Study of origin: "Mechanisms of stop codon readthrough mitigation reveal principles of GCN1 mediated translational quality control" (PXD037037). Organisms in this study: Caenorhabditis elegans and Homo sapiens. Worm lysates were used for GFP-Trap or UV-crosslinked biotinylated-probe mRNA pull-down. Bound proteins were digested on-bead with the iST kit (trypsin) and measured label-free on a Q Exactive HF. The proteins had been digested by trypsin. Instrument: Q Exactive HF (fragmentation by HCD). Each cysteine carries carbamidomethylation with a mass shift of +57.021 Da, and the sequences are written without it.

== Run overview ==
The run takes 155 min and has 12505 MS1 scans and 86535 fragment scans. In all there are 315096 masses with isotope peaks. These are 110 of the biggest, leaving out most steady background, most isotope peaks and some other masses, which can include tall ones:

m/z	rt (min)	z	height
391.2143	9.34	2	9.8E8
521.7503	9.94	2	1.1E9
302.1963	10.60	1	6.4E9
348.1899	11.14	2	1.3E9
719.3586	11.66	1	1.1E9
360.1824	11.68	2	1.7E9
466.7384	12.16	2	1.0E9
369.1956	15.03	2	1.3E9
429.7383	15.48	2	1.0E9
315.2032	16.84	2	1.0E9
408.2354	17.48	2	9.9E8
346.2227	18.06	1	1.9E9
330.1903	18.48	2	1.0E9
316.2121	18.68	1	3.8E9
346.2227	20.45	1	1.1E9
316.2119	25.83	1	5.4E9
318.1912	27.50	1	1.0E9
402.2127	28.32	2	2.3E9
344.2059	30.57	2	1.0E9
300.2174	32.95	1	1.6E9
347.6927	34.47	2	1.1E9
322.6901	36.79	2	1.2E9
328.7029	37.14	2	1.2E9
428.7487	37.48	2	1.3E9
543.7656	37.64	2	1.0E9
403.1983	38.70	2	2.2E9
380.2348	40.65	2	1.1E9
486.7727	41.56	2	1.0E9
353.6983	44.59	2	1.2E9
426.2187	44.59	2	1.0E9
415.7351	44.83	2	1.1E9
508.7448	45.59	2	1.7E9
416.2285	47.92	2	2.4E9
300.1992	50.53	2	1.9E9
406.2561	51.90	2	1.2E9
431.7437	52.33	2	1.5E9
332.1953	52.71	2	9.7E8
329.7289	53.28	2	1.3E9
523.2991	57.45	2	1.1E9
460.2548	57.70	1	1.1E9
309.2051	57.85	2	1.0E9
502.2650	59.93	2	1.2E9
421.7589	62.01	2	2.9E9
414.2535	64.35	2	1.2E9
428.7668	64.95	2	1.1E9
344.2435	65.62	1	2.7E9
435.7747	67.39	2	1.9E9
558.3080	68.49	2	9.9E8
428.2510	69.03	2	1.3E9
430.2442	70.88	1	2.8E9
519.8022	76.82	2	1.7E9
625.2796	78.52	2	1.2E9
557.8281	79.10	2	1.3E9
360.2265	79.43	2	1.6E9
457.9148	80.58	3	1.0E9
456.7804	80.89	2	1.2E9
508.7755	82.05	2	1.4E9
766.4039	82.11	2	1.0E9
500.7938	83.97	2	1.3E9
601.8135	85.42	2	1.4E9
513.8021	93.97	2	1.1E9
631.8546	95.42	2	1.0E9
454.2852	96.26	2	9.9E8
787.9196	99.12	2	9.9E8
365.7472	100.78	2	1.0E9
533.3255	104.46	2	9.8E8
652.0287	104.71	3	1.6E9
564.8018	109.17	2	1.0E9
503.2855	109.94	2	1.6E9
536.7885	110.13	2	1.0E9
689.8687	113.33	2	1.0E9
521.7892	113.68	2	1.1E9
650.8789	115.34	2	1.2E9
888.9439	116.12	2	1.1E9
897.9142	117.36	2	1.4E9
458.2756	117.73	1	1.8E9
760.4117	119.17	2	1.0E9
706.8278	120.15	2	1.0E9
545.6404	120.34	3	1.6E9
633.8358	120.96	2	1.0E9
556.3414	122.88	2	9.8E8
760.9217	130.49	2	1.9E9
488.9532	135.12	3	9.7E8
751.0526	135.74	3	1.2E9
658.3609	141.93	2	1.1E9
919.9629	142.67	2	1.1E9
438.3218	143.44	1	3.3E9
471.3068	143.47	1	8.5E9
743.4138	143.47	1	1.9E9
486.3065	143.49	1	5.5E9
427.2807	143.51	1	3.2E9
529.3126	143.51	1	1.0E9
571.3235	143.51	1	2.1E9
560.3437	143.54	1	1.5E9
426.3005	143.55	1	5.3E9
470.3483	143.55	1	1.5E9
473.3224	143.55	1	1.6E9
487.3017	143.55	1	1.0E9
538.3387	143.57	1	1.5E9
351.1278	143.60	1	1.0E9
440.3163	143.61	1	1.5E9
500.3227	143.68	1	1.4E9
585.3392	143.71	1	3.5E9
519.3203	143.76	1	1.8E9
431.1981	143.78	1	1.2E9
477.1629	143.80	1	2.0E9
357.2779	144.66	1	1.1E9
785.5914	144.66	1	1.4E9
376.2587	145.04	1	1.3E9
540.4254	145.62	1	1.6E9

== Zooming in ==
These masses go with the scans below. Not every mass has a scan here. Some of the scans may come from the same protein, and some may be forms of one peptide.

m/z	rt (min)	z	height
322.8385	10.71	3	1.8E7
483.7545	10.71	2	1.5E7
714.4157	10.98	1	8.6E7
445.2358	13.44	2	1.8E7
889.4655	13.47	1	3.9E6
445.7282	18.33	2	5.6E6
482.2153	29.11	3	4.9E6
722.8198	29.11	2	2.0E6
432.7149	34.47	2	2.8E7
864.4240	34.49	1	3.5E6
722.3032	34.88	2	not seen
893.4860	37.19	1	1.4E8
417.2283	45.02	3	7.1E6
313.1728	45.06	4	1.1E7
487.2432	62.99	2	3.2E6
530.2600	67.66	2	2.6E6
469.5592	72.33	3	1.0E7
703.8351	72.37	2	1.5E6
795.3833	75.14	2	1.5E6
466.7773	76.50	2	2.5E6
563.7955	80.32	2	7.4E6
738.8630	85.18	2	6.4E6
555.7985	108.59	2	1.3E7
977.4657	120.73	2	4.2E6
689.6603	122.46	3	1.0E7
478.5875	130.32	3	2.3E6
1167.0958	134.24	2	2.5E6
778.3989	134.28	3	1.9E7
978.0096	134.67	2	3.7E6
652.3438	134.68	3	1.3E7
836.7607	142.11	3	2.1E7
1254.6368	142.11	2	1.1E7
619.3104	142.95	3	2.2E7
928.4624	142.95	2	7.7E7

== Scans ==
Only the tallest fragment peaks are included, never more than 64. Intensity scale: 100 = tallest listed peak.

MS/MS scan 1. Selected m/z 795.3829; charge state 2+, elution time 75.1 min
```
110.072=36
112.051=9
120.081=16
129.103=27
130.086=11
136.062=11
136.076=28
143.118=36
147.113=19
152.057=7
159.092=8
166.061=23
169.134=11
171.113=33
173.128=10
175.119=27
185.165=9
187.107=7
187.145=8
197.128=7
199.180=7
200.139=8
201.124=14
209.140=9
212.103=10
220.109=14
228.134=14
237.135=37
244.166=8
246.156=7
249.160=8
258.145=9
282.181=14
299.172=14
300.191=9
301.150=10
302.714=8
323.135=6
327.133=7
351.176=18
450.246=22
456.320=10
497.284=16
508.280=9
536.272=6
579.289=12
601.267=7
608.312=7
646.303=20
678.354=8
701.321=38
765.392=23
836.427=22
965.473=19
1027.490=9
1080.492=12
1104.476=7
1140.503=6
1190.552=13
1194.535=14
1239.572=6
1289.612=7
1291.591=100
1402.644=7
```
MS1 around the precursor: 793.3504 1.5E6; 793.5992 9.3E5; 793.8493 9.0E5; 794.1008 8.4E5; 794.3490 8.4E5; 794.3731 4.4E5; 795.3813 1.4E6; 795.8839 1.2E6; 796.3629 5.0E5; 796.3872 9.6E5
Identified fragments:
  147.11 y1 +K
  608.31 y4 +FWQ
  1140.50 y9
  1239.57 y10 +V
  237.14 b2 +VH
  351.18 b3 +N
  450.25 b4 +V
  129.10 y1-H2O
  130.09 y1-NH3
  258.15 y2-NH3
  209.14 a2
  110.07 imm. H
  120.08 imm. F
  159.09 imm. W
Top candidate: VHNVADAQM[+15.9949]FWQK
How sure: fairly high, 90%
Alternative assignments: nothing close

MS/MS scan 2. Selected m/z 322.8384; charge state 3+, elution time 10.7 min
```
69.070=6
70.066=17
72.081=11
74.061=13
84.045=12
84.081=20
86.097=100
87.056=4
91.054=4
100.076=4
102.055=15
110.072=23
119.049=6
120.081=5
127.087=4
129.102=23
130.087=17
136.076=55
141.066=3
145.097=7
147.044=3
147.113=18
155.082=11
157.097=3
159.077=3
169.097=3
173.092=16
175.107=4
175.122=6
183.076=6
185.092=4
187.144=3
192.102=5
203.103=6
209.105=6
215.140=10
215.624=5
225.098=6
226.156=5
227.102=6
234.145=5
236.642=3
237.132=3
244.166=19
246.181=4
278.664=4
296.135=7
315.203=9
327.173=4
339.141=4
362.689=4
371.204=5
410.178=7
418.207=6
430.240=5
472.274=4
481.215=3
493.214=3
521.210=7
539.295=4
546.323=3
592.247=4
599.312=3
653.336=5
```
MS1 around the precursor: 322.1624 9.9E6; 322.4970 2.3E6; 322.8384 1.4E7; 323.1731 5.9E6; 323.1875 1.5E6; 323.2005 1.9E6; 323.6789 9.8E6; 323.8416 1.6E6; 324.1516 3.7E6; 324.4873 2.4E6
Identified fragments:
  147.11 y1 +K
  74.06 y1 2+
  244.17 y2 +P
  315.20 y3 +A
  539.30 y5 +SH
  653.34 y6 +N
  327.17 y6 2+
  362.69 y7 2+ +A
  129.10 y1-H2O
  130.09 y1-NH3
  226.16 y2-H2O
  418.21 y8-H2O 2+
  215.14 a2
  169.10 internal AP
  209.11 internal HA
  225.10 internal SH
  296.14 internal SHA
  339.14 internal NSH
  410.18 internal ANSH
  70.07 imm. P
  84.05 imm. E-H2O
  84.08 imm. K-NH3
  86.10 imm. L/I
  87.06 imm. N
  102.06 imm. E
  110.07 imm. H
Top candidate: IEANSHAPK
How sure: high, 99%
Alternative assignments: nothing close

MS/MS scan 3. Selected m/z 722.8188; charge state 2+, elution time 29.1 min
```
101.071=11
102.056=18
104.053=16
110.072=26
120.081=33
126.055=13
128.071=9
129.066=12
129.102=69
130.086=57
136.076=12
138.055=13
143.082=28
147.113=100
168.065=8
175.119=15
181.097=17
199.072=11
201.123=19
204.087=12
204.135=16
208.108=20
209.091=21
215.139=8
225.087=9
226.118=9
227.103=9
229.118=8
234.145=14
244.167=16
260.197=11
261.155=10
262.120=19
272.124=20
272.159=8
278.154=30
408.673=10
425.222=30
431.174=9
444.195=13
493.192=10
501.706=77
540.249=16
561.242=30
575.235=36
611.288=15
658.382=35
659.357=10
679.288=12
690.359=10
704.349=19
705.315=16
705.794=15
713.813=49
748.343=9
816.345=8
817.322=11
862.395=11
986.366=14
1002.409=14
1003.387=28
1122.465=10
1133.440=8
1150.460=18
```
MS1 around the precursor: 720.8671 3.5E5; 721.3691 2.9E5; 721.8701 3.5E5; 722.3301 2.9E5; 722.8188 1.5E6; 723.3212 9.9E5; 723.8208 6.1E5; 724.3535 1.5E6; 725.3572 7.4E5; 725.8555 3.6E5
Identified fragments:
  147.11 y1 +K
  278.15 y2 +M
  425.22 y3 +F
  540.25 y4 +D
  611.29 y5 +A
  748.34 y6 +H
  862.40 y7 +N
  226.12 b2 +QP
  129.10 y1-H2O
  130.09 y1-NH3
  208.11 b2-H2O
  209.09 b2-NH3
  679.29 b6-H2O
  816.35 b7-H2O
  817.32 b7-NH3
  408.67 b7-H2O 2+
  444.20 b8-H2O 2+
  1002.41 b9-H2O
  1003.39 b9-NH3
  501.71 b9-H2O 2+
  1150.46 b10-NH3
  575.24 b10-H2O 2+
  101.07 a1
  713.81 precursor-H2O 2+
  227.10 internal PE
  102.06 imm. E
  104.05 imm. M
  110.07 imm. H
  120.08 imm. F
Top candidate: QPENNNHADFMK
How sure: high, 99%
Alternative assignments: nothing close

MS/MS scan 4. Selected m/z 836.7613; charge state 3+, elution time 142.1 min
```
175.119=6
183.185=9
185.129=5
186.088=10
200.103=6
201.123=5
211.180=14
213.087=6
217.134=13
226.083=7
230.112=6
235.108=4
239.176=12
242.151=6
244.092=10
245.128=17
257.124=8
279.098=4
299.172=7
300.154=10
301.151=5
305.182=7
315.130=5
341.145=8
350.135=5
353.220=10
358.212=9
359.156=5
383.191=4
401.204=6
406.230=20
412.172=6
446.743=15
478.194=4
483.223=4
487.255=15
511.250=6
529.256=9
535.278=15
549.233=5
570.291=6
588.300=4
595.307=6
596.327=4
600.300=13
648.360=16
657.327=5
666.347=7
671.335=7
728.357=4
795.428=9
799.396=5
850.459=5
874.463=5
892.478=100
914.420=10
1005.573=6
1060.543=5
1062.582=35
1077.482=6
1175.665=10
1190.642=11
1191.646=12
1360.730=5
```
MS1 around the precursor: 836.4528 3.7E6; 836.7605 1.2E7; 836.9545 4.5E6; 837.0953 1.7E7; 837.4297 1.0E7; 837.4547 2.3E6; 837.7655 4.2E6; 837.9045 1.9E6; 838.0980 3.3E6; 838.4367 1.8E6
Identified fragments:
  305.18 y3 +SAK
  406.23 y4 +T
  535.28 y5 +E
  648.36 y6 +L
  795.43 y7 +F
  892.48 y8 +P
  446.74 y8 2+
  1005.57 y9 +I
  1062.58 y10 +G
  1175.67 y11 +L
  1360.73 y13 +GQ
  300.15 b3 +AVE
  401.20 b4 +T
  529.26 b5 +Q
  600.30 b6 +A
  671.34 b7 +A
  799.40 b8 +Q
  914.42 b9 +D
  1077.48 b10 +Y
  201.12 y2-NH3
  874.46 y8-H2O
  383.19 b4-H2O
  511.25 b5-H2O
  186.09 internal GQ
  200.10 internal QA
  217.13 internal PF-CO
  230.11 internal TQ
  235.11 internal YA
  242.15 internal QL
  244.09 internal QD
  245.13 internal PF
  257.12 internal AGQ
  279.10 internal DY
  299.17 internal GQL
  301.15 internal TQA
  315.13 internal AQD
  341.15 internal ETQ-H2O
  350.14 internal DYA
  358.21 internal IPF
  359.16 internal ETQ
  478.19 internal AQDY
  487.26 internal PFLE
  588.30 internal PFLET
Top candidate: AVETQAAQDYAGQLGIPFLETSAK
How sure: high, 99%
Alternative assignments: nothing close

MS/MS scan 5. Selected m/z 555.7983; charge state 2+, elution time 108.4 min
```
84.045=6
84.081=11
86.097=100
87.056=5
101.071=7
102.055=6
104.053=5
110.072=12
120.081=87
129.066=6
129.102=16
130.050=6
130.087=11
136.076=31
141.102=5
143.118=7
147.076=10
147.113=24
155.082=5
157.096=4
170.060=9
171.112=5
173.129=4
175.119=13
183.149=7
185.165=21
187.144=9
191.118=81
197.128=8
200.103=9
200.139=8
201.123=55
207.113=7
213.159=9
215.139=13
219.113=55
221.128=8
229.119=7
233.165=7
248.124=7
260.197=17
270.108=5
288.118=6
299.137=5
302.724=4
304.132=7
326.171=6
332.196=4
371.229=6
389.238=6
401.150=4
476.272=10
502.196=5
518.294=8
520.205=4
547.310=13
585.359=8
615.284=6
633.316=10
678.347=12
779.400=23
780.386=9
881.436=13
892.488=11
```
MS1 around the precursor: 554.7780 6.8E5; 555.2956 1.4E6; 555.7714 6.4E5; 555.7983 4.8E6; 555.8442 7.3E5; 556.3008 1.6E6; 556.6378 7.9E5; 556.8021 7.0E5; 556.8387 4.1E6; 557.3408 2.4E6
Identified fragments:
  147.11 y1 +K
  260.20 y2 +I
  389.24 y3 +E
  476.27 y4 +S
  547.31 y5 +A
  678.35 y6 +M
  779.40 y7 +T
  892.49 y8 +L
  219.11 b2 +AF
  332.20 b3 +L
  129.10 y1-H2O
  130.09 y1-NH3
  371.23 y3-H2O
  191.12 a2
  187.14 internal LT-CO
  197.13 internal LT-H2O
  215.14 internal LT
  270.11 internal ASE-H2O
  288.12 internal ASE
  304.13 internal TMA
  84.05 imm. E-H2O
  84.08 imm. K-NH3
  86.10 imm. L/I
  102.06 imm. E
  104.05 imm. M
  120.08 imm. F
Top candidate: AFLTMASEIK
How sure: high, 99%
Alternative assignments: nothing close

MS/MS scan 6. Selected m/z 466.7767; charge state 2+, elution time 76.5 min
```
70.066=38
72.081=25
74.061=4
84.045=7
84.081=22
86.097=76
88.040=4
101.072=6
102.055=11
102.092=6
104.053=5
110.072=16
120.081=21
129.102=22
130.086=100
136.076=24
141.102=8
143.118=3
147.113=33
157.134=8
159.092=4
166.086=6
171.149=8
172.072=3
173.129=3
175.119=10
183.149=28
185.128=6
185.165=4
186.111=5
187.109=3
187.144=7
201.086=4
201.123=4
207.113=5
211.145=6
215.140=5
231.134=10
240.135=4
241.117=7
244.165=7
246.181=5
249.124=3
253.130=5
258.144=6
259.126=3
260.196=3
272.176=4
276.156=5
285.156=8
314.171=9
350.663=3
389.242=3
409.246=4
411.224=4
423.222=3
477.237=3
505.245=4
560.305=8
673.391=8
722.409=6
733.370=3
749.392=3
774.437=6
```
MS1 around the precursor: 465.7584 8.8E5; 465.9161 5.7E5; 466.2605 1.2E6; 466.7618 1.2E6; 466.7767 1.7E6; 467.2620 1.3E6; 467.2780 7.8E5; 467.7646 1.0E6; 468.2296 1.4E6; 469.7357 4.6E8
Identified fragments:
  147.11 y1 +K
  246.18 y2 +V
  409.25 y3 +Y
  722.41 y6 +EAL
  211.15 b2 +PI
  411.22 b4 +EA
  129.10 y1-H2O
  130.09 y1-NH3
  183.15 a2
  157.13 internal AL-CO
  185.13 internal AL
  201.09 internal EA
  314.17 internal IEA
  477.24 internal EALY
  70.07 imm. P
  72.08 imm. V
  84.05 imm. E-H2O
  84.08 imm. K-NH3
  86.10 imm. L/I
  102.06 imm. E
  136.08 imm. Y
Top candidate: PIEALYVK
How sure: fairly high, 95%
Alternative assignments: nothing close

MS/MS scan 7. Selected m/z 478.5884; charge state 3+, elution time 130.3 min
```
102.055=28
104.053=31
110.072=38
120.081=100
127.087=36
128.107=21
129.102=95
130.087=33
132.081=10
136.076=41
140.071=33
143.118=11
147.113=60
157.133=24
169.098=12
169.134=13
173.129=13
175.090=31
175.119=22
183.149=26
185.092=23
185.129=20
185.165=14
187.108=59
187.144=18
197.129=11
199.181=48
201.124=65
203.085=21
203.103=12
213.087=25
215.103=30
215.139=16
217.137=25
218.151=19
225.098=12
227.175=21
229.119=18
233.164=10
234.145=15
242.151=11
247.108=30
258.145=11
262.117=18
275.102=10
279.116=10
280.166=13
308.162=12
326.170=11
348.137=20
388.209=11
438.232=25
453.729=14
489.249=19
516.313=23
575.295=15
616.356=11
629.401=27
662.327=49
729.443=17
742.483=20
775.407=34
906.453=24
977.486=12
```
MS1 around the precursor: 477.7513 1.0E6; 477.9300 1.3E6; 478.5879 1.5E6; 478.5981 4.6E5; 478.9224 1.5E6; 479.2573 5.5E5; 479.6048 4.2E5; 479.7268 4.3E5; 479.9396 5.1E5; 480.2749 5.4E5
Identified fragments:
  147.11 y1 +K
  438.23 y3 +YQ
  575.30 y4 +H
  662.33 y5 +S
  775.41 y6 +I
  388.21 y6 2+
  906.45 y7 +M
  453.73 y7 2+
  977.49 y8 +A
  489.25 y8 2+
  129.10 y1-H2O
  130.09 y1-NH3
  258.15 y2-NH3
  213.09 b2-H2O
  326.17 b3-H2O
  102.06 a1
  203.10 a2
  104.05 imm. M
  110.07 imm. H
  136.08 imm. Y
Top candidate: ETLLAMISHYQK
How sure: high, 99%
Alternative assignments: nothing close

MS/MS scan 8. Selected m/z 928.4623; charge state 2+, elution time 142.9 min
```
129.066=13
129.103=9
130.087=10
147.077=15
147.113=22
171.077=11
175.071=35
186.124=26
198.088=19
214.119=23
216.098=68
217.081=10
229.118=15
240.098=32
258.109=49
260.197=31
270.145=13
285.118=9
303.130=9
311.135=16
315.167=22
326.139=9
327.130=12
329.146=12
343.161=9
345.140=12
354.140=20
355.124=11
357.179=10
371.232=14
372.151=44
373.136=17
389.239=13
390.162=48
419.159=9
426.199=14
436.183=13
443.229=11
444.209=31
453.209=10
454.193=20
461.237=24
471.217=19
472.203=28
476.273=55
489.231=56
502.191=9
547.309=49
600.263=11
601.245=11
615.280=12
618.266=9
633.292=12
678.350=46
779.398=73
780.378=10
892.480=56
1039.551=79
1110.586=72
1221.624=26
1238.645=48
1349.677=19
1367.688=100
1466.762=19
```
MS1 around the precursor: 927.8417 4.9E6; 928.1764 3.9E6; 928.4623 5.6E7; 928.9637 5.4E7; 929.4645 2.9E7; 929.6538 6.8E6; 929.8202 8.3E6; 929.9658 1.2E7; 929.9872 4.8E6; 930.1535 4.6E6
Against scan 5, this peptide measures about 745.33 Da heavier. Shared peaks include that scan's y1, y2, y3, y4, y5, y6, y7 and y8.
Identified fragments:
  147.11 y1 +K
  260.20 y2 +I
  389.24 y3 +E
  476.27 y4 +S
  547.31 y5 +A
  678.35 y6 +M
  779.40 y7 +T
  892.48 y8 +L
  1039.55 y9 +F
  1110.59 y10 +A
  1238.65 y11 +Q
  1367.69 y12 +E
  1466.76 y13 +V
  175.07 b2 +SS
  390.16 b4 +TN
  489.23 b5 +V
  129.10 y1-H2O
  130.09 y1-NH3
  371.23 y3-H2O
  1221.62 y11-NH3
  1349.68 y12-H2O
  258.11 b3-H2O
  372.15 b4-H2O
  373.14 b4-NH3
  471.22 b5-H2O
  472.20 b5-NH3
  600.26 b6-H2O
  601.25 b6-NH3
  147.08 a2
  461.24 a5
  186.12 internal NV-CO
  198.09 internal TN-H2O
  214.12 internal NV
  216.10 internal TN
  217.08 internal SE
  229.12 internal VE
  285.12 internal STN-H2O
  303.13 internal STN
  311.14 internal EQA-H2O
  315.17 internal TNV
  329.15 internal EQA
  343.16 internal NVE
  357.18 internal VEQ
  419.16 internal MASE
  444.21 internal TNVE
Top candidate: SSTNVEQAFLTMASEIK
How sure: high, 99%
Alternative assignments: nothing close

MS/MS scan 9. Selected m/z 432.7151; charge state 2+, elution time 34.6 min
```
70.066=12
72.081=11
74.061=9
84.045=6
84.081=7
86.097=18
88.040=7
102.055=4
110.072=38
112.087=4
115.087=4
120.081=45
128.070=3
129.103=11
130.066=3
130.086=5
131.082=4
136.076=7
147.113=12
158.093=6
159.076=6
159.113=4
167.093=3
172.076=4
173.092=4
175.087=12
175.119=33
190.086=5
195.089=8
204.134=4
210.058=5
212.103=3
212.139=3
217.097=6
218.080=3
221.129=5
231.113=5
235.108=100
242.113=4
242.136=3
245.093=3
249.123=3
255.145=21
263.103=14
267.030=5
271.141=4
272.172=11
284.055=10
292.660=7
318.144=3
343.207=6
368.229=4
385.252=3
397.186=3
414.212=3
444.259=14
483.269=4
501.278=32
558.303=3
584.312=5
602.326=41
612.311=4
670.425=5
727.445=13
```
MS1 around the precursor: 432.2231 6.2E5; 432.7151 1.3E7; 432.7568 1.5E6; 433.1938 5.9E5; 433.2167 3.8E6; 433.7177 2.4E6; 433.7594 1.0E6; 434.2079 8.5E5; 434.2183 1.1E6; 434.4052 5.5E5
Identified fragments:
  175.12 y1 +R
  272.17 y2 +P
  343.21 y3 +A
  444.26 y4 +T
  501.28 y5 +G
  602.33 y6 +T
  263.10 b2 +DF
  158.09 y1-NH3
  255.15 y2-NH3
  483.27 y5-H2O
  242.14 y5-H2O 2+
  584.31 y6-H2O
  292.66 y6-H2O 2+
  245.09 b2-H2O
  88.04 a1
  235.11 a2
  131.08 internal TG-CO
  159.08 internal TG
  173.09 internal TA
  221.13 internal FT-CO
  231.11 internal FT-H2O
  249.12 internal FT
  70.07 imm. P
  74.06 imm. T
  112.09 imm. R-NH3
  120.08 imm. F
Top candidate: DFTGTAPR
How sure: high, 99%
Alternative assignments: nothing close

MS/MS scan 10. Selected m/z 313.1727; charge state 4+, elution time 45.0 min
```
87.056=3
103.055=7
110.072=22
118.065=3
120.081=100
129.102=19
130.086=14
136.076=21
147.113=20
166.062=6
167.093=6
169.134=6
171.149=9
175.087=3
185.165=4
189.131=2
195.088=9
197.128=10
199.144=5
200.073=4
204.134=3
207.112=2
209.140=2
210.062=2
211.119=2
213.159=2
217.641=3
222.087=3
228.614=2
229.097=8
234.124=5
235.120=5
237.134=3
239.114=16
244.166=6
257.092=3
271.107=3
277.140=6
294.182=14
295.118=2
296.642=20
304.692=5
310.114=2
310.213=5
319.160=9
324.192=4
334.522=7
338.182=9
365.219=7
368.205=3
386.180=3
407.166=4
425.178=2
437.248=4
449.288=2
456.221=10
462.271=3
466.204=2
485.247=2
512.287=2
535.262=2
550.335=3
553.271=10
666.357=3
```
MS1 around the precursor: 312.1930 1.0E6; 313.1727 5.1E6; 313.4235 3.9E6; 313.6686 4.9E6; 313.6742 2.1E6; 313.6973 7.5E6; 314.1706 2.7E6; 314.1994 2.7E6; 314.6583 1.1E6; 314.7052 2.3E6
Identified fragments:
  147.11 y1 +K
  319.16 y3 +GD
  456.22 y4 +H
  228.61 y4 2+
  553.27 y5 +P
  277.14 y5 2+
  666.36 y6 +L
  334.52 y9 3+ +HVV
  368.21 y10 3+ +T
  386.18 b3 +FTH
  485.25 b4 +V
  129.10 y1-H2O
  130.09 y1-NH3
  535.26 y5-H2O
  234.12 b4-H2O 2+
  167.09 internal HG-CO
  171.15 internal VV-CO
  185.17 internal VL-CO
  195.09 internal HG
  199.14 internal VV
  209.14 internal HV-CO
  211.12 internal TH-CO
  213.16 internal VL
  235.12 internal PH
  237.13 internal HV
  239.11 internal TH
  310.11 internal HGD
  310.21 internal VLP
  338.18 internal THV
  407.17 internal PHGD
  437.25 internal THVV
  449.29 internal HVVL
  110.07 imm. H
  120.08 imm. F
Top candidate: FTHVVLPHGDK
How sure: high, 99%
Alternative assignments: nothing close

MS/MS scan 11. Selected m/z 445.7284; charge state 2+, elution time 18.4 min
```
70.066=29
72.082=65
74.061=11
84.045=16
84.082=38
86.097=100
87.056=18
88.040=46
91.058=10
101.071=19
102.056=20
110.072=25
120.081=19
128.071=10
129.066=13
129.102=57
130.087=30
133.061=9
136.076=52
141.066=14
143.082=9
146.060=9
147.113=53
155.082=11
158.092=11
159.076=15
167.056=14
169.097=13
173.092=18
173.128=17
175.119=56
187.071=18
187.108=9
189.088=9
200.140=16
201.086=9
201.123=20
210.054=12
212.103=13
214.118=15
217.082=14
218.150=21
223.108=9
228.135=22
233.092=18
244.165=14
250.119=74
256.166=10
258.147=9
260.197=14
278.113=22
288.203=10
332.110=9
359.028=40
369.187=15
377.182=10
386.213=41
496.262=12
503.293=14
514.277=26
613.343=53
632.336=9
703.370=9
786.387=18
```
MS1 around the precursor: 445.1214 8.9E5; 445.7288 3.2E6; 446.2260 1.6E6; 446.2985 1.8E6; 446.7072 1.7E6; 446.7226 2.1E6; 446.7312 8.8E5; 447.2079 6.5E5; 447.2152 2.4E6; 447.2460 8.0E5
Identified fragments:
  175.12 y1 +R
  386.21 y3 +PN
  514.28 y4 +Q
  613.34 y5 +V
  278.11 b2 +NY
  377.18 b3 +V
  158.09 y1-NH3
  369.19 y3-NH3
  496.26 y4-H2O
  87.06 a1
  250.12 a2
  70.07 imm. P
  72.08 imm. V
  84.05 imm. Q-NH3
  101.07 imm. Q
  136.08 imm. Y
Top candidate: NYVQPNR
How sure: fairly high, 85%
Alternative assignments: nothing close

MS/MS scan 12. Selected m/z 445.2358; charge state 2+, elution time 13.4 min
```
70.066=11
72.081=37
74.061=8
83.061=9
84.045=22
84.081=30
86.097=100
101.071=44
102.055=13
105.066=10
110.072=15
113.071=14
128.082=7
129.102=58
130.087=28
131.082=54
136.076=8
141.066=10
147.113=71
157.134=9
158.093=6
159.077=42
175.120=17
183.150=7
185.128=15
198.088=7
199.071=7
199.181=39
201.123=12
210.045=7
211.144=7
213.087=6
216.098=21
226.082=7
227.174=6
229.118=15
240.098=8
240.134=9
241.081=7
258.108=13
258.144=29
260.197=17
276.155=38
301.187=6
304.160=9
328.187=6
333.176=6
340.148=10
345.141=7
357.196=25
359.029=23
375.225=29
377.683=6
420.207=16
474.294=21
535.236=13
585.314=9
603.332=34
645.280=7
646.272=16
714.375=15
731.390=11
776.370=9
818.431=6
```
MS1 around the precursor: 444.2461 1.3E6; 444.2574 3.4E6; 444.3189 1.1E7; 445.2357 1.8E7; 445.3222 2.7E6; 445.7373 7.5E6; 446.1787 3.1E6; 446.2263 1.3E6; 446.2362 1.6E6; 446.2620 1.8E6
Identified fragments:
  147.11 y1 +K
  276.16 y2 +E
  375.23 y3 +V
  474.29 y4 +V
  603.33 y5 +E
  731.39 y6 +Q
  818.43 y7 +S
  159.08 b2 +AS
  129.10 y1-H2O
  130.09 y1-NH3
  258.14 y2-H2O
  714.38 y6-NH3
  357.20 y6-H2O 2+
  141.07 b2-H2O
  131.08 a2
  328.19 internal EVV
  345.14 internal SQE
  72.08 imm. V
  84.05 imm. E-H2O
  84.08 imm. K-NH3
  101.07 imm. Q
  102.06 imm. E
Top candidate: ASQEVVEK
How sure: high, 99%
Alternative assignments: nothing close

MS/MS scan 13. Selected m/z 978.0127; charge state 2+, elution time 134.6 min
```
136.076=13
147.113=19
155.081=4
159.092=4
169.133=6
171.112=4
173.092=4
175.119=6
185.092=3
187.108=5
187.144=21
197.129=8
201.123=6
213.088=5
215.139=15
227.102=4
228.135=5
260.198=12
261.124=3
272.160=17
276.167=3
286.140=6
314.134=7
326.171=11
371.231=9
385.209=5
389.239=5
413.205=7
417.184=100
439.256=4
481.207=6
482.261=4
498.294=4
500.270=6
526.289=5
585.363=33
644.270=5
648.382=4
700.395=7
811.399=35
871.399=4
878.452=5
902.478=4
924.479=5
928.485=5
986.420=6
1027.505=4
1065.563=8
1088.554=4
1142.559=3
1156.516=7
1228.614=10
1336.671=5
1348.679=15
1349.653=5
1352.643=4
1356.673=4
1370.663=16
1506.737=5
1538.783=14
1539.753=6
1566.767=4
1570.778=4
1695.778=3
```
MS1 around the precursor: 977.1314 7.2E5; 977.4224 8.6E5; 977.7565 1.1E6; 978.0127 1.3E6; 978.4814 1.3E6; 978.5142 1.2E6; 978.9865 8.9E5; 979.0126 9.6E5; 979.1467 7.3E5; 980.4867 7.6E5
Identified fragments:
  147.11 y1 +K
  260.20 y2 +L
  389.24 y3 +E
  585.36 y5 +PV
  700.40 y6 +D
  928.49 y8 +DL
  1065.56 y9 +H
  1228.61 y10 +Y
  1356.67 y11 +Q
  1570.78 y13 +DV
  215.14 b2 +TL
  272.16 b3 +G
  500.27 b5 +ID
  1027.51 b9
  1142.56 b10 +D
  1370.66 b12 +LD
  1566.77 b14 +PV
  371.23 y3-H2O
  197.13 b2-H2O
  482.26 b5-H2O
  1352.64 b12-H2O
  187.14 a2
  1538.78 a14
  286.14 internal GID
  326.17 internal LDP
  385.21 internal GIDV
  439.26 internal PVEL
  481.21 internal HDLD
  136.08 imm. Y
Top candidate: TLGIDVQYHDLDPVELK
How sure: high, 99%
Alternative assignments: nothing close

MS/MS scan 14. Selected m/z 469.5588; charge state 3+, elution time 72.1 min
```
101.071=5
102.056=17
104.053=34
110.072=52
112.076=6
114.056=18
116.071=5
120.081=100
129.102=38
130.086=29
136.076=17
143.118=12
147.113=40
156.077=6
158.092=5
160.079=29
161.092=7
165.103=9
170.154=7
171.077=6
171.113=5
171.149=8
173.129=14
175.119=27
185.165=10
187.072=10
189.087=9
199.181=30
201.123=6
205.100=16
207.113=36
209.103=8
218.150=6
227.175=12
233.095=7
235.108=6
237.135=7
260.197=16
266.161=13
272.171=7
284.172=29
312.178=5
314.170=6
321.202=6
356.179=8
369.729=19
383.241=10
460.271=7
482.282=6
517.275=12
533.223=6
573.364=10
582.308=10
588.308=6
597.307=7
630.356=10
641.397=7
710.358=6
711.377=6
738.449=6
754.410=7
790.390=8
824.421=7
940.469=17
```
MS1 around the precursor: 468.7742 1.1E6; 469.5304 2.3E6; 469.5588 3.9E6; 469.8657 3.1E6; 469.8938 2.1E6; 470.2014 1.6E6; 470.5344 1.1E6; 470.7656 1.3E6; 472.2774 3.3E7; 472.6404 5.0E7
Identified fragments:
  147.11 y1 +K
  284.17 y2 +H
  383.24 y3 +V
  754.41 y6 +EEL
  940.47 y8 +GE
  233.10 b2 +MT
  129.10 y1-H2O
  130.09 y1-NH3
  266.16 y2-H2O
  205.10 a2
  102.06 imm. E
  104.05 imm. M
  110.07 imm. H
  120.08 imm. F
Top candidate: MTSFGEEELVHK
How sure: high, 99%
Alternative assignments: nothing close

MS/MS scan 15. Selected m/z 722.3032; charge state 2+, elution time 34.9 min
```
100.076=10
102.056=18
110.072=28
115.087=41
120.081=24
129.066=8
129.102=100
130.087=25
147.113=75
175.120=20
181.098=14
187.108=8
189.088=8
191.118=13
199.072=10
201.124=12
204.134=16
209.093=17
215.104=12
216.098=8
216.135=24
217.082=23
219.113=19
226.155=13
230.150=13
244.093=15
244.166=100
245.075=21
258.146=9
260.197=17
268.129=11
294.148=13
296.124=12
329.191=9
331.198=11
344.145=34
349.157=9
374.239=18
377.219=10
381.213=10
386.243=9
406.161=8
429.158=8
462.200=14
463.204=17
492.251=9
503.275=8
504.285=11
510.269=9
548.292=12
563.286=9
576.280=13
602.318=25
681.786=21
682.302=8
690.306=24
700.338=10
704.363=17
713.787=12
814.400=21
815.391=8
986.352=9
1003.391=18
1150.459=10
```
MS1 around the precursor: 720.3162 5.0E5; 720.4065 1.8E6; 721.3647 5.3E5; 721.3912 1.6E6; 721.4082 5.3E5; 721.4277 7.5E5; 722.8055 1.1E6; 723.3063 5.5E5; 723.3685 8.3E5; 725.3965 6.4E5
Identified fragments:
  147.11 y1 +K
  294.15 y2 +M[+15.9949]
  209.09 b2 +[-17.0265]-QP
  1003.39 b9
  1150.46 b10 +F
  129.10 y1-H2O
  130.09 y1-NH3
  230.15 y2-CH4SO
  377.22 y3-CH4SO
  563.29 y5-CH4SO
  700.34 y6-CH4SO
  986.35 b9-NH3
  181.10 a2
  690.31 precursor-CH4SO 2+
  713.79 precursor-NH3 2+
  102.06 imm. E
  110.07 imm. H
  120.08 imm. F
Top candidate: [-17.0265]-QPENNNHADFM[+15.9949]K
How sure: fairly high, 90%
Alternative assignments: nothing close

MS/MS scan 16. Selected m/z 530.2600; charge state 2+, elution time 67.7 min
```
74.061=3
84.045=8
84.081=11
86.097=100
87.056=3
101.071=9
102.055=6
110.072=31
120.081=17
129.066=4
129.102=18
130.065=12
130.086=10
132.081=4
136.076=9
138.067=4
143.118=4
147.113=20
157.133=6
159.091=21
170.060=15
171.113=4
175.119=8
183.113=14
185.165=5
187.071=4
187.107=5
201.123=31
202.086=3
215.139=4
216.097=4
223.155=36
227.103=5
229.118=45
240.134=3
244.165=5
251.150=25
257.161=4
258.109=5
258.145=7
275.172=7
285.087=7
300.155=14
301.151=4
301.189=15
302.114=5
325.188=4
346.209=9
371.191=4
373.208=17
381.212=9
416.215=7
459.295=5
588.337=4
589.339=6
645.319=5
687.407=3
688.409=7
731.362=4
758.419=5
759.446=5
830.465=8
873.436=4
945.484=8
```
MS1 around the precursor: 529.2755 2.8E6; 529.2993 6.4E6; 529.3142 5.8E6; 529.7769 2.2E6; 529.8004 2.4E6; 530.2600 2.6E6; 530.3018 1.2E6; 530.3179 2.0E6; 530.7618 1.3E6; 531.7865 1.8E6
Identified fragments:
  147.11 y1 +K
  244.17 y2 +P
  301.19 y3 +G
  416.22 y4 +N[+0.9840]
  645.32 y6 +TQ
  758.42 y7 +L
  873.44 y8 +D
  302.11 b2 +WD
  129.10 y1-H2O
  130.09 y1-NH3
  371.19 y7-NH3 2+
  74.06 imm. T
  84.05 imm. Q-NH3
  84.08 imm. K-NH3
  86.10 imm. L/I
  101.07 imm. Q
  159.09 imm. W
Top candidate: WDLTQN[+0.9840]GPK
How sure: fairly high, 95%
Alternative assignments: nothing close

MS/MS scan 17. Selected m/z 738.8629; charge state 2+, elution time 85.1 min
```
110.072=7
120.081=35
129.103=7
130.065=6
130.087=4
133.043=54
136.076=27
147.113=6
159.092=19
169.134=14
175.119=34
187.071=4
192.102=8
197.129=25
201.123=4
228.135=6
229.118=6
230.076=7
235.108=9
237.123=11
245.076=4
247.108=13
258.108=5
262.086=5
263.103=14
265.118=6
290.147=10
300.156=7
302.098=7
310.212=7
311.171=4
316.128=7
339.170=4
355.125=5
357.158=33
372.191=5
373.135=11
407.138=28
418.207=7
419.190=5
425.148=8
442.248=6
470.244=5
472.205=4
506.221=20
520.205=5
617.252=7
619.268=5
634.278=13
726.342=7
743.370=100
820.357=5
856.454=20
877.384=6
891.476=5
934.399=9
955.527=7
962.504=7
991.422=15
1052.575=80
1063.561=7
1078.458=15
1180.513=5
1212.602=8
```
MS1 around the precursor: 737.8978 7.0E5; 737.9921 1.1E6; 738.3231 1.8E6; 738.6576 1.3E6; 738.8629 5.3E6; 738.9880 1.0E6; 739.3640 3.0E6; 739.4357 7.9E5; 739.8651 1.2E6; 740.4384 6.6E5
Identified fragments:
  175.12 y1 +R
  418.21 y3 +NE
  743.37 y6 +PVE
  372.19 y6 2+
  856.45 y7 +I
  955.53 y8 +V
  1052.58 y9 +P
  1212.60 y10 +C
  265.12 b2 +YT
  425.15 b3 +C
  726.34 y6-NH3
  247.11 b2-H2O
  407.14 b3-H2O
  237.12 a2
  169.13 internal PV-CO
  197.13 internal PV
  201.12 internal VE-CO
  229.12 internal VE
  262.09 internal TC
  310.21 internal PVI
  355.13 internal ENE-H2O
  357.16 internal CPV
  373.14 internal ENE
  470.24 internal CPVI
  472.21 internal VENE
  133.04 imm. C(cam)
  136.08 imm. Y
Top candidate: YTCPVIPVENER
How sure: high, 99%
Alternative assignments: nothing close
Likely interfering peptide: FDEGAVVNNSTSGGGWQSEDR [z=3] - b2 263.10, y2 290.15, y3 419.19, y4 506.22, b5 520.21, y5 634.28, y6 820.36, y7 877.38, y8 934.40, y9 991.42, y10 1078.46

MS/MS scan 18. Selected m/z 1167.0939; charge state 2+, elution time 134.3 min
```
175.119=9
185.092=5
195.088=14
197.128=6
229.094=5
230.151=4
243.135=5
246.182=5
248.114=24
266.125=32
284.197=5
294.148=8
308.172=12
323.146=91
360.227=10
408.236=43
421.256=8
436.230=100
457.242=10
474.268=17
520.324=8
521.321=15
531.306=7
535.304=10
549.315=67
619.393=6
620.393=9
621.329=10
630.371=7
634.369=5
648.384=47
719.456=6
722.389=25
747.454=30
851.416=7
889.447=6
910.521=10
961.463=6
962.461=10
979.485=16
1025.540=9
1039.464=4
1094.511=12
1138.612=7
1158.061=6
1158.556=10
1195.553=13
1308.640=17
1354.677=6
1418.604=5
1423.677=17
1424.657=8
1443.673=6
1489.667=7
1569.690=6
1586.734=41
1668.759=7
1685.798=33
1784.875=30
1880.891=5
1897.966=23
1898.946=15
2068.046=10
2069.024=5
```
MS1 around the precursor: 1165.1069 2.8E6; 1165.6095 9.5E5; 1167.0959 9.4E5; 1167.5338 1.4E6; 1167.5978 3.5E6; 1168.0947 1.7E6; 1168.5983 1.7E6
Identified fragments:
  246.18 y2 +VK
  360.23 y3 +N
  474.27 y4 +N
  621.33 y5 +F
  722.39 y6 +T
  851.42 y7 +E
  979.49 y8 +Q
  1094.51 y9 +D
  1195.55 y10 +T
  1308.64 y11 +I
  1423.68 y12 +D
  1586.73 y13 +Y
  1685.80 y14 +V
  1784.88 y15 +V
  1897.97 y16 +I
  2068.05 y18 +GI
  266.13 b3 +GAH
  323.15 b4 +G
  436.23 b5 +I
  549.32 b6 +I
  648.38 b7 +V
  747.45 b8 +V
  910.52 b9 +Y
  1025.54 b10 +D
  1138.61 b11 +I
  457.24 y4-NH3
  961.46 y8-H2O
  962.46 y8-NH3
  1569.69 y13-NH3
  1668.76 y14-NH3
  248.11 b3-H2O
  531.31 b6-H2O
  630.37 b7-H2O
  408.24 a5
  521.32 a6
  719.46 a8
  195.09 internal HG
  229.09 internal NN
  284.20 internal GII
  308.17 internal HGI
  421.26 internal HGII
Top candidate: GAHGIIVVYDITDQETFNNVK
How sure: high, 99%
Alternative assignments: nothing close

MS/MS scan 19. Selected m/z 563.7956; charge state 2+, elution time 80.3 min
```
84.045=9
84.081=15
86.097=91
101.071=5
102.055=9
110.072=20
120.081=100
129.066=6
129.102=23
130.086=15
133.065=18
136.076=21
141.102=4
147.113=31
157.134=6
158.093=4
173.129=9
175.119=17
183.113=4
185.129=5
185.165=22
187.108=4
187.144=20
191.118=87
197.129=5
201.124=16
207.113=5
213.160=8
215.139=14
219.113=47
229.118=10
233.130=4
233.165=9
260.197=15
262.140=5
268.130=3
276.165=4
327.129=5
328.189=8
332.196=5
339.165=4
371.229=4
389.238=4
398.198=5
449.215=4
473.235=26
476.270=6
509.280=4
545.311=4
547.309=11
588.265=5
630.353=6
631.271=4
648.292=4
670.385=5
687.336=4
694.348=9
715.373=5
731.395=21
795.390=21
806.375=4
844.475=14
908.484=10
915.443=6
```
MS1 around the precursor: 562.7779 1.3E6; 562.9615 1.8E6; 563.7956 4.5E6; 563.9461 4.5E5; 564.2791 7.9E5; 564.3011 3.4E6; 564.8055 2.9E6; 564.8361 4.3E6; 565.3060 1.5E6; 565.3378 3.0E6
Relative to scan 5, this peptide measures about 15.99 Da heavier. Shared peaks include scan 5's b2, b3, y1, y2, y3, y4 and y5. Shifted by that mass: that scan's y6 to 694.35, y7 to 795.39, y8 to 908.48.
Identified fragments:
  147.11 y1 +K
  260.20 y2 +I
  389.24 y3 +E
  476.27 y4 +S
  547.31 y5 +A
  694.35 y6 +M[+15.9949]
  795.39 y7 +T
  398.20 y7 2+
  908.48 y8 +L
  219.11 b2 +AF
  332.20 b3 +L
  129.10 y1-H2O
  130.09 y1-NH3
  371.23 y3-H2O
  339.17 y6-NH3 2+
  731.40 y7-CH4SO
  844.48 y8-CH4SO
  191.12 a2
  187.14 internal LT-CO
  197.13 internal LT-H2O
  215.14 internal LT
  84.05 imm. E-H2O
  84.08 imm. K-NH3
  86.10 imm. L/I
  102.06 imm. E
  120.08 imm. F
Top candidate: AFLTM[+15.9949]ASEIK
How sure: high, 99%
Alternative assignments: nothing close

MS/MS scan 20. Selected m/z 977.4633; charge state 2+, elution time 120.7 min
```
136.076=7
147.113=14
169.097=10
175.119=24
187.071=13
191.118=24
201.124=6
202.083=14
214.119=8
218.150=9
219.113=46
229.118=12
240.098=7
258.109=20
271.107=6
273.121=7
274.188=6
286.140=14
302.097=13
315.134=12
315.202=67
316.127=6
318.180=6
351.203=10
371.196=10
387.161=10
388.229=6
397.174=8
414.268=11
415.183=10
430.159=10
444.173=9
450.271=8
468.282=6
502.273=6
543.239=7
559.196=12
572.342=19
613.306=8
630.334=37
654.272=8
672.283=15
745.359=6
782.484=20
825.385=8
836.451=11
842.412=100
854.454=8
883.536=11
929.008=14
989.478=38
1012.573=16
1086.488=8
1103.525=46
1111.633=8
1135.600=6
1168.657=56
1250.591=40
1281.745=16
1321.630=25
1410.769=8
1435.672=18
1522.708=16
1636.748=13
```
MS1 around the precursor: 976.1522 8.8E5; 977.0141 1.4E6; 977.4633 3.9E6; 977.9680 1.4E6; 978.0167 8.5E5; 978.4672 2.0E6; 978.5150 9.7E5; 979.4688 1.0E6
Identified fragments:
  175.12 y1 +R
  274.19 y2 +V
  388.23 y3 +N
  502.27 y4 +N
  630.33 y5 +Q
  745.36 y6 +D
  842.41 y7 +P
  989.48 y8 +F
  1103.53 y9 +N
  1250.59 y10 +F
  1321.63 y11 +A
  1435.67 y12 +N
  1522.71 y13 +S
  1636.75 y14 +N
  219.11 b2 +AF
  318.18 b3 +V
  613.31 y5-NH3
  825.39 y7-NH3
  1086.49 y9-NH3
  191.12 a2
  202.08 internal NS
  214.12 internal VN
  273.12 internal SNA
  316.13 internal NSN
  387.16 internal NSNA
Top candidate: AFVNSNAFNFPDQNNVR
How sure: high, 99%
Alternative assignments: nothing close
Likely interfering peptide: LDGEQEIGVETPIGTVPAK [z=2] - y1 147.11, y2 218.15, b2 229.12, b3 286.14, y3 315.20, y4 414.27, b4 415.18, b5 543.24, y6 572.34, b6 672.28, y10 1012.57, y11 1111.63, y12 1168.66, y13 1281.75

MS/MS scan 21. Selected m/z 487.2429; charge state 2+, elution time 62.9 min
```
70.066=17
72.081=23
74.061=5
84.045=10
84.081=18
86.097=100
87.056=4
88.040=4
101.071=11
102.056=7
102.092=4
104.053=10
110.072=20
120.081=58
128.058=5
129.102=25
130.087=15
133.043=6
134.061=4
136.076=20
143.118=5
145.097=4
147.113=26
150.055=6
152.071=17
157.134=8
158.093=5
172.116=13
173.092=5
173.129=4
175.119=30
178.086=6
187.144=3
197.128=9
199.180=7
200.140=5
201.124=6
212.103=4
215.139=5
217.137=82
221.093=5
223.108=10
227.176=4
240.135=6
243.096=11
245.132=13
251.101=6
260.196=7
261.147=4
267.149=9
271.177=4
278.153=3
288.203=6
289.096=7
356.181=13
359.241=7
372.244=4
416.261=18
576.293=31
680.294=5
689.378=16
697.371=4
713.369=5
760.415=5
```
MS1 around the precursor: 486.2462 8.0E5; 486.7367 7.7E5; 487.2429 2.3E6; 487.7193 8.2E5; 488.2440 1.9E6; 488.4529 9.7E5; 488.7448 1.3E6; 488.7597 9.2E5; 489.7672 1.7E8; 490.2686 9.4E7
Identified fragments: no assignments
Top candidate: unknown

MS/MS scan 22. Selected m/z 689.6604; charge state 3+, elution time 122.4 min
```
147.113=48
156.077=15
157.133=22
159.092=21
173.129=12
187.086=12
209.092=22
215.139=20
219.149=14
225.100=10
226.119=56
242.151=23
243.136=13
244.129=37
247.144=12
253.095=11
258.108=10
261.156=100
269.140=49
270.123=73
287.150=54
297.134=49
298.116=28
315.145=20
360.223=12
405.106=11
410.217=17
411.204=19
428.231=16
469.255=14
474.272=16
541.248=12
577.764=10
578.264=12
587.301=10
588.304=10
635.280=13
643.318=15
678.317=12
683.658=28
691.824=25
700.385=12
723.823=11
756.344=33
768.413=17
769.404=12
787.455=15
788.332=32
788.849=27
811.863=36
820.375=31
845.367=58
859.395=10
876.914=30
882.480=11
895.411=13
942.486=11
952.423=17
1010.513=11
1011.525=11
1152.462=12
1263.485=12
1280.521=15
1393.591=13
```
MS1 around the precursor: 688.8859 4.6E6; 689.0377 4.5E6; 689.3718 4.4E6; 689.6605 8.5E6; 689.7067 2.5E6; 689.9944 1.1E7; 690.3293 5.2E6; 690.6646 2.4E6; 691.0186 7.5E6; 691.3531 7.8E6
Identified fragments:
  147.11 y1 +K
  261.16 y2 +N
  360.22 y3 +V
  577.76 y9 2+
  635.28 y10 2+ +D
  691.82 y11 2+ +I
  756.34 y12 2+ +E
  820.38 y13 2+ +Q
  876.91 y14 2+ +L
  315.15 b2 +QW
  428.23 b3 +L
  244.13 y2-NH3
  811.86 y13-NH3 2+
  297.13 b2-H2O
  298.12 b2-NH3
  410.22 b3-H2O
  411.20 b3-NH3
  643.32 b10-H2O 2+
  723.82 b11-NH3 2+
  845.37 b13-H2O 2+
  952.42 b15-NH3 2+
  287.15 a2
  683.66 precursor-H2O 3+
  215.14 internal EI-CO
  242.15 internal LQ
  243.14 internal EI
  258.11 internal QE
  405.11 internal CEN[+0.9840]
  159.09 imm. W
  578.26 y9 2+ 13C
Top candidate: QWLQEIDRYACEN[+0.9840]VNK
How sure: medium, 75%
Alternative assignments: nothing close

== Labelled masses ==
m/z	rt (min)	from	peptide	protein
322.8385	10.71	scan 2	IEANSHAPK	eif-3.B
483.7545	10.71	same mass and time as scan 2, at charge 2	IEANSHAPK	eif-3.B
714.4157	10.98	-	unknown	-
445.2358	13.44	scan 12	ASQEVVEK	eif-3.B
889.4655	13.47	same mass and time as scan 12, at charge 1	ASQEVVEK	eif-3.B
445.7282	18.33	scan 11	NYVQPNR	Phosphatidylglycerophosphatase and protein-tyrosine phosphatase 1 (I2HA91)
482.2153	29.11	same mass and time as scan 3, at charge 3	QPENNNHADFMK	IgGFc-binding protein-like (G5EDT4)
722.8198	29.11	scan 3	QPENNNHADFMK	IgGFc-binding protein-like (G5EDT4)
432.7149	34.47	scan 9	DFTGTAPR	Phosphatidylglycerophosphatase and protein-tyrosine phosphatase 1 (I2HA91)
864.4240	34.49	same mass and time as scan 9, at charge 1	DFTGTAPR	Phosphatidylglycerophosphatase and protein-tyrosine phosphatase 1 (I2HA91)
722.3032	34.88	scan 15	[-17.0265]-QPENNNHADFM[+15.9949]K	IgGFc-binding protein-like (G5EDT4)
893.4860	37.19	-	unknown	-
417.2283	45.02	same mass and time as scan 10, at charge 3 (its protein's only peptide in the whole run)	FTHVVLPHGDK	Protein YIPF (C6KRN3) (rests on one peptide)
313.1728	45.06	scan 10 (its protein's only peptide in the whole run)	FTHVVLPHGDK	Protein YIPF (C6KRN3) (rests on one peptide)
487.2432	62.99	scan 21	unknown	-
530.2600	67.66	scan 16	WDLTQN[+0.9840]GPK	IgGFc-binding protein-like (G5EDT4)
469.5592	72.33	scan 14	MTSFGEEELVHK	C18B12.4
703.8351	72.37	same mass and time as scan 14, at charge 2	MTSFGEEELVHK	C18B12.4
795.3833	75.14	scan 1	VHNVADAQM[+15.9949]FWQK	eif-3.B
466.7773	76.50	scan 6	PIEALYVK	semo-1
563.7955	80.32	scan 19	AFLTM[+15.9949]ASEIK	rab-1
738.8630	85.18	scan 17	YTCPVIPVENER	IgGFc-binding protein-like (G5EDT4)
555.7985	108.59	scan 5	AFLTMASEIK	rab-1
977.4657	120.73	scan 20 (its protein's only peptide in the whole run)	AFVNSNAFNFPDQNNVR	cutl-16 (rests on one peptide)
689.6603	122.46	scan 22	QWLQEIDRYACEN[+0.9840]VNK (uncertain)	rab-1, if the peptide is right
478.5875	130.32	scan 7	ETLLAMISHYQK	IgGFc-binding protein-like (G5EDT4)
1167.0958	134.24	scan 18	GAHGIIVVYDITDQETFNNVK	rab-1
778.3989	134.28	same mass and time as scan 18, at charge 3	GAHGIIVVYDITDQETFNNVK	rab-1
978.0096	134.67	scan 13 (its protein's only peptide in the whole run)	TLGIDVQYHDLDPVELK	mrpl-11 (rests on one peptide)
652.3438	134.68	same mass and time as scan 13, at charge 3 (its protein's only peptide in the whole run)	TLGIDVQYHDLDPVELK	mrpl-11 (rests on one peptide)
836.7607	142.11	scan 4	AVETQAAQDYAGQLGIPFLETSAK	rab-1
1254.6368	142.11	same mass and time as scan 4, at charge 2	AVETQAAQDYAGQLGIPFLETSAK	rab-1
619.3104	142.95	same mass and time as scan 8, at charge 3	SSTNVEQAFLTMASEIK	rab-1
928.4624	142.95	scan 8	SSTNVEQAFLTMASEIK	rab-1

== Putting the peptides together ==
- Scans 1, 2 and 12: 3 peptides of Eukaryotic translation initiation factor 3 subunit B (eif-3.B, Q9XWI6). These scans cover residues 401-413, 496-504 and 649-656 of its 725 residues.
- Scans 3, 7, 15, 16 and 17: 4 peptides of IgGFc-binding protein-like (CELE_T01D3.6, G5EDT4). These scans cover residues 50-61, 361-372, 824-832 and 888-899 of its 927 residues.
- Scans 4, 5, 8, 18 and 19: 4 peptides of RAB family (rab-1, Q9UAQ6). These scans cover residues 83-103 and 133-173 of its 205 residues. Scan 22 may belong here too.
- Scans 9 and 11: 2 peptides of Phosphatidylglycerophosphatase and protein-tyrosine phosphatase 1 (CELE_F28C6.8, I2HA91). These scans cover residues 18-24 and 93-100 of its 189 residues.